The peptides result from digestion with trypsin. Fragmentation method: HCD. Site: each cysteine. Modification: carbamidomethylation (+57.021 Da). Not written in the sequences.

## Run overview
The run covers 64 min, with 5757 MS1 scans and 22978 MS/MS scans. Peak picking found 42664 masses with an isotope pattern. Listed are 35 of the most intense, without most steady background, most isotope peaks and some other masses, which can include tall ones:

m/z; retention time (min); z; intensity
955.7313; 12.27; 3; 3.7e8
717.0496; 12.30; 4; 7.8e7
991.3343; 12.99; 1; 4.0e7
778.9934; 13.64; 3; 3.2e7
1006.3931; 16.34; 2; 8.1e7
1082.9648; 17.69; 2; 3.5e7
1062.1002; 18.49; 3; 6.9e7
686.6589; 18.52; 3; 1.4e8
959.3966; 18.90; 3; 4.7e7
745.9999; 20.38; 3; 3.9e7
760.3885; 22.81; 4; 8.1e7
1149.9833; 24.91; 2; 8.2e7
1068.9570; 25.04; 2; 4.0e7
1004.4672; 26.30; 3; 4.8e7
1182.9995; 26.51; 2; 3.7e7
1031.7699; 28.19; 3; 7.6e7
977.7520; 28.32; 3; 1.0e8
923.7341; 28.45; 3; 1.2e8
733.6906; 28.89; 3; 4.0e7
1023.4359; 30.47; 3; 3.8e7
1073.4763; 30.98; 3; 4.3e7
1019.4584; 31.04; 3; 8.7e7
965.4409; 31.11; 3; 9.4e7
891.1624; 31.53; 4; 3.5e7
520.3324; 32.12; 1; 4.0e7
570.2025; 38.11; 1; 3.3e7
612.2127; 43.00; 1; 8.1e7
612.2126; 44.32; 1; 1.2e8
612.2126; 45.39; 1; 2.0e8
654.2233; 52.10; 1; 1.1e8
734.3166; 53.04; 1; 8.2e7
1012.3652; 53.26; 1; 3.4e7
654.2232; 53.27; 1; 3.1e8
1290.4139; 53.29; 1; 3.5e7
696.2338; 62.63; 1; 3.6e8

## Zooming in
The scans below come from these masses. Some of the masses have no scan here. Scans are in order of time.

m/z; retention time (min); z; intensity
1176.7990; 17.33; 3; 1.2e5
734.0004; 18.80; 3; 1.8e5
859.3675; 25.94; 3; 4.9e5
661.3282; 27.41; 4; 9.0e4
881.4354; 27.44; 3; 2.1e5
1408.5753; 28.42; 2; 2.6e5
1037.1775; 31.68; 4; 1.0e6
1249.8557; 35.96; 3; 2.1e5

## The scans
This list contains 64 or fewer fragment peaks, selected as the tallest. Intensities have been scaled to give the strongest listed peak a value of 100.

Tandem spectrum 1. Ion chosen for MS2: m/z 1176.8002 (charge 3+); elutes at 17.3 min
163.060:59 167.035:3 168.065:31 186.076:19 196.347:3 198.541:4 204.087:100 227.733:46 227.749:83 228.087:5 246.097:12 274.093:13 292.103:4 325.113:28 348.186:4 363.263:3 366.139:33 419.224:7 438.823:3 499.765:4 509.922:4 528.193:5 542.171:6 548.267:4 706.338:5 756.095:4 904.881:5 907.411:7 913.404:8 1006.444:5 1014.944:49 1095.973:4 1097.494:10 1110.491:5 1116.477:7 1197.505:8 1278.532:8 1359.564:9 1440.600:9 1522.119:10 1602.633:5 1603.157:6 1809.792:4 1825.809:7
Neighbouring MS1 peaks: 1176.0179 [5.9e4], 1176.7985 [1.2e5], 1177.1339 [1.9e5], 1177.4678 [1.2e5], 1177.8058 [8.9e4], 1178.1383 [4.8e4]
Peptide: TSDTGDQTISNGTEANSK, glycosylated (about 1703 Da of glycan, composition uncertain) (good)
Labelled peaks: y3 348.19, y4 419.22, y5 548.27, y7 706.34, y9 907.41, b10 1006.44, b13 1278.53, oxonium HexNAc-2H2O 168.07, oxonium HexNAc-H2O 186.08, oxonium HexNAc 204.09, oxonium HexHexNAc 366.14, oxonium Hex2HexNAc 528.19, Y0(2+) 913.40, Y1(2+) 1014.94, Y2(2+) 1116.48, Y3(2+) 1197.51, Y5(2+) 1359.56, Y0 1825.81

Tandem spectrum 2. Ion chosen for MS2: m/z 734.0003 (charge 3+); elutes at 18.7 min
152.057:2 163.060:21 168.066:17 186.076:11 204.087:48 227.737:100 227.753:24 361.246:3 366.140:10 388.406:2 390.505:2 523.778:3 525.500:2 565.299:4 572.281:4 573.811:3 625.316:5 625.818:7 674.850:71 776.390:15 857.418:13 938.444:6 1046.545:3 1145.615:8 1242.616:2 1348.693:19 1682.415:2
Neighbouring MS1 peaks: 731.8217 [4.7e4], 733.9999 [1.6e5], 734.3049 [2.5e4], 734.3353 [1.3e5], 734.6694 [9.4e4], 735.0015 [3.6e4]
Peptide: VPGN(HexNAc2Hex4)QTSTTLK (good)
Labelled peaks: y3 361.25, y10 1046.55, y10(2+) 523.78, oxonium HexNAc-2H2O 168.07, oxonium HexNAc-H2O 186.08, oxonium HexNAc 204.09, oxonium HexHexNAc 366.14, Y1(2+) 674.85, Y2(2+) 776.39, Y3(2+) 857.42, Y4(2+) 938.44, Y0 1145.62, Y1 1348.69

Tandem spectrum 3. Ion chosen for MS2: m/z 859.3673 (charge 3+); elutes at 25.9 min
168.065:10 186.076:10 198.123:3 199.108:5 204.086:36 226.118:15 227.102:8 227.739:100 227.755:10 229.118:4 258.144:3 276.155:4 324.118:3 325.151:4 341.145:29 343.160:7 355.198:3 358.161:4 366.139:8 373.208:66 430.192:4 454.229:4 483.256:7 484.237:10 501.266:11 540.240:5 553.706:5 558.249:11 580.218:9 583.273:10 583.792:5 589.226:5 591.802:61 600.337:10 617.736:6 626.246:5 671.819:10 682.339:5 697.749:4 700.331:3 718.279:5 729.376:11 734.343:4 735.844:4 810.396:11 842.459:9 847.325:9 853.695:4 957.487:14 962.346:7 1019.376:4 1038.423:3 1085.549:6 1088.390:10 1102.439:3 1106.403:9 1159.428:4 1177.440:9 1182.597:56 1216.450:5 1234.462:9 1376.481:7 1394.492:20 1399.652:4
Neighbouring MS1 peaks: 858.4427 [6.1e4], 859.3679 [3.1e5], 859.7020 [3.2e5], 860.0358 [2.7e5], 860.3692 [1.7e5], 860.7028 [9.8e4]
Peptide: PSGTSQCEDGSAGCPQDLEVQPEK (firm)
Labelled peaks: y2 276.16, y3 373.21, y4 501.27, y5 600.34, y6 729.38, y7 842.46, y8 957.49, y9 1085.55, y10 1182.60, y10(2+) 591.80, y11(2+) 671.82, y12 1399.65, y12(2+) 700.33, y13(2+) 735.84, b4 343.16, b5 430.19, b6 558.25, b7 718.28, b8 847.33, b9 962.35, b10 1019.38, b11 1106.40, b12 1177.44, b13 1234.46, b14 1394.49, y2-H2O 258.14, y3-H2O 355.20, y4-H2O 483.26, y4-NH3 484.24, b4-H2O 325.15, b6-H2O 540.24, b11-H2O 1088.39, b12-H2O 1159.43, b13-H2O 1216.45, b14-H2O 1376.48, p-NH3(3+) 853.70, PQ-CO internal 198.12, PE-CO internal 199.11, PQ internal 226.12, PE internal 227.10, DL internal 229.12, PQD internal 341.15, DLE internal 358.16, PQDL internal 454.23, PQDLE internal 583.27, PQDLEV internal 682.34

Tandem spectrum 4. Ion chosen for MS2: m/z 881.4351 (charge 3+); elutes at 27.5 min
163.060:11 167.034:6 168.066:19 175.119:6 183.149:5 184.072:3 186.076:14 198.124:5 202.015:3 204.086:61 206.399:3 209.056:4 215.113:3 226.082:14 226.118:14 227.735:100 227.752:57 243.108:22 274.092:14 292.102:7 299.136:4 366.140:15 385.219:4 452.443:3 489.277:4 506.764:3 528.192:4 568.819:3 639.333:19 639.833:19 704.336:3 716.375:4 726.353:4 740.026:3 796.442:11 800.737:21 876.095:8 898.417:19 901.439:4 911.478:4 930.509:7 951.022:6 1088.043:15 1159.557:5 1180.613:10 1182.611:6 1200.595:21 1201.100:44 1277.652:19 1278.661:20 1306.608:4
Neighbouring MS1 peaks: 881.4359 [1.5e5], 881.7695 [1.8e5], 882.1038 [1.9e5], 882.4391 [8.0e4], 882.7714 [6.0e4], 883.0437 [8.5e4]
Peptide: NQPQPLTNQSEQPPATDGLHSNLR (good)
Labelled peaks: y1 175.12, y4 489.28, y7 796.44, y8 911.48, y9(2+) 506.76, y11 1180.61, y12 1277.65, y12(2+) 639.33, y20(2+) 1088.04, y22(2+) 1200.60, y22(3+) 800.74, b2 243.11, y3-NH3 385.22, b2-NH3 226.08, a2 215.11, y12(2+) 13C 639.83, y22(2+) 13C 1201.10, y12 13C 1278.66

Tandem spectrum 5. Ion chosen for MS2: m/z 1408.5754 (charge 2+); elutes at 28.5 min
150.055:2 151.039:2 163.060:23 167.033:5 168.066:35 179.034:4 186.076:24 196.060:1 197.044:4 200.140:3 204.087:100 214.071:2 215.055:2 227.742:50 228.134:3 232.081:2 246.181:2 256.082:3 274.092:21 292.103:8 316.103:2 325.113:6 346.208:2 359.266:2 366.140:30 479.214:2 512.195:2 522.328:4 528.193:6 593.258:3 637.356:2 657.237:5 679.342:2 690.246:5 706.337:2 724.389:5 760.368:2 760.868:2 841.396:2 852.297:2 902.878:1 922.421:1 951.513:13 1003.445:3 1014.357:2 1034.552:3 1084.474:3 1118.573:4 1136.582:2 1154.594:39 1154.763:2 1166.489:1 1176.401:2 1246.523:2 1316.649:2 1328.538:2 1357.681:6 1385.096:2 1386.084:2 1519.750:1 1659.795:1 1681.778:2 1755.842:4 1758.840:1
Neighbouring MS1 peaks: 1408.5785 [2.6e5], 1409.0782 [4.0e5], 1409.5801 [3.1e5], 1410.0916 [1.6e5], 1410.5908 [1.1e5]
Peptide: NISDYLVK carrying about 1865 Da of N-glycan of unsettled composition (good)
Labelled peaks: y2 246.18, y3 359.27, y4 522.33, y5 637.36, y6 724.39, b2 228.13, b5 593.26, b6 706.34, a2 200.14, oxonium HexNAc-2H2O 168.07, oxonium HexNAc-H2O 186.08, oxonium HexNAc 204.09, oxonium HexHexNAc 366.14, oxonium Hex2HexNAc 528.19, Y2(2+) 679.34, Y3(2+) 760.37, Y4(2+) 841.40, Y5(2+) 922.42, Y0 951.51, Y1 1154.59, Y2 1357.68, Y4 1681.78, ISDY internal 479.21, Y3(2+) 13C 760.87

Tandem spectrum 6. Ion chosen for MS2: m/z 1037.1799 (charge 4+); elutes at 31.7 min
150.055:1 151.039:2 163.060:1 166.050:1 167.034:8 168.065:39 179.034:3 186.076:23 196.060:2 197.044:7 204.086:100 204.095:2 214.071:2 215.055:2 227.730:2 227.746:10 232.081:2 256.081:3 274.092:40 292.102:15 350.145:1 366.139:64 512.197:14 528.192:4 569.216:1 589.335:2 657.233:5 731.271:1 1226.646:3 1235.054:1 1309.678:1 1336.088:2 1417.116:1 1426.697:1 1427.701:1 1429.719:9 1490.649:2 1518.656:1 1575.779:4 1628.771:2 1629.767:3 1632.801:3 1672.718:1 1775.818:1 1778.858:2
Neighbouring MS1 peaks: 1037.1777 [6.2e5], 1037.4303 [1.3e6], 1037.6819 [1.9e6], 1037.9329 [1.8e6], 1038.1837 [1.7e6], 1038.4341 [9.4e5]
Peptide: no reliable match

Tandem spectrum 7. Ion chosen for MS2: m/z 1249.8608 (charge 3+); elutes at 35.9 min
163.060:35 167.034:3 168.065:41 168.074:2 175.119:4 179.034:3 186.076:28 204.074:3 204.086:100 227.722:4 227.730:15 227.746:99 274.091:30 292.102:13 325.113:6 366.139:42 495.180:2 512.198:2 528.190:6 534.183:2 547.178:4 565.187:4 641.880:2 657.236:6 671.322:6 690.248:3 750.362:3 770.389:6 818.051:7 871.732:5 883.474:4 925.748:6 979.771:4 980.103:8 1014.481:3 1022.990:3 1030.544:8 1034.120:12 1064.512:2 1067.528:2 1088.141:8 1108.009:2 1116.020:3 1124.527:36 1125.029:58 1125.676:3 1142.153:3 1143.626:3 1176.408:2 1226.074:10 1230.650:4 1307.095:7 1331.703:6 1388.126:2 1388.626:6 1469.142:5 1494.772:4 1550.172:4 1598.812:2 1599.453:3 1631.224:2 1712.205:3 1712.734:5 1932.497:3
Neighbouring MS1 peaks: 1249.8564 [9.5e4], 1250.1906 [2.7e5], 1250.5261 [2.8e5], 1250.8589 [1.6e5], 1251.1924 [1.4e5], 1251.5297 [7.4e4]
Peptide: DGTYNYTSLFLVNSSAHR with an N-glycan of about 1703 Da, composition not settled (good)
Labelled peaks: y1 175.12, y6 671.32, y7 770.39, y8 883.47, y9 1030.54, y10 1143.63, y11 1230.65, y12 1331.70, y13 1494.77, b5-NH3 534.18, oxonium HexNAc-2H2O 168.07, oxonium HexNAc-H2O 186.08, oxonium HexNAc 204.09, oxonium HexHexNAc 366.14, oxonium Hex2HexNAc 528.19, Y3(3+) 871.73, Y4(3+) 925.75, Y5(3+) 979.77, Y0(2+) 1022.99, Y1(2+) 1124.53, Y2(2+) 1226.07, Y3(2+) 1307.10, Y4(2+) 1388.13, Y5(2+) 1469.14, Y5(3+) 13C 980.10, Y1(2+) 13C 1125.03, Y4(2+) 13C 1388.63

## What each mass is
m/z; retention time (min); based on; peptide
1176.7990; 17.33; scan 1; TSDTGDQTISNGTEANSK plus an N-glycan near 1703 Da; its composition is open
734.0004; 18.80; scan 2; VPGN(HexNAc2Hex4)QTSTTLK
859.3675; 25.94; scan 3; PSGTSQCEDGSAGCPQDLEVQPEK
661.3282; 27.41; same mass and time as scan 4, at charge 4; NQPQPLTNQSEQPPATDGLHSNLR
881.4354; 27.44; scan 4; NQPQPLTNQSEQPPATDGLHSNLR
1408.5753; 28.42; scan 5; NISDYLVK, glycosylated (about 1865 Da of glycan, composition uncertain)
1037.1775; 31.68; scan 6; unknown
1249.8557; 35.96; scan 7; DGTYNYTSLFLVNSSAHR carrying about 1703 Da of N-glycan of unsettled composition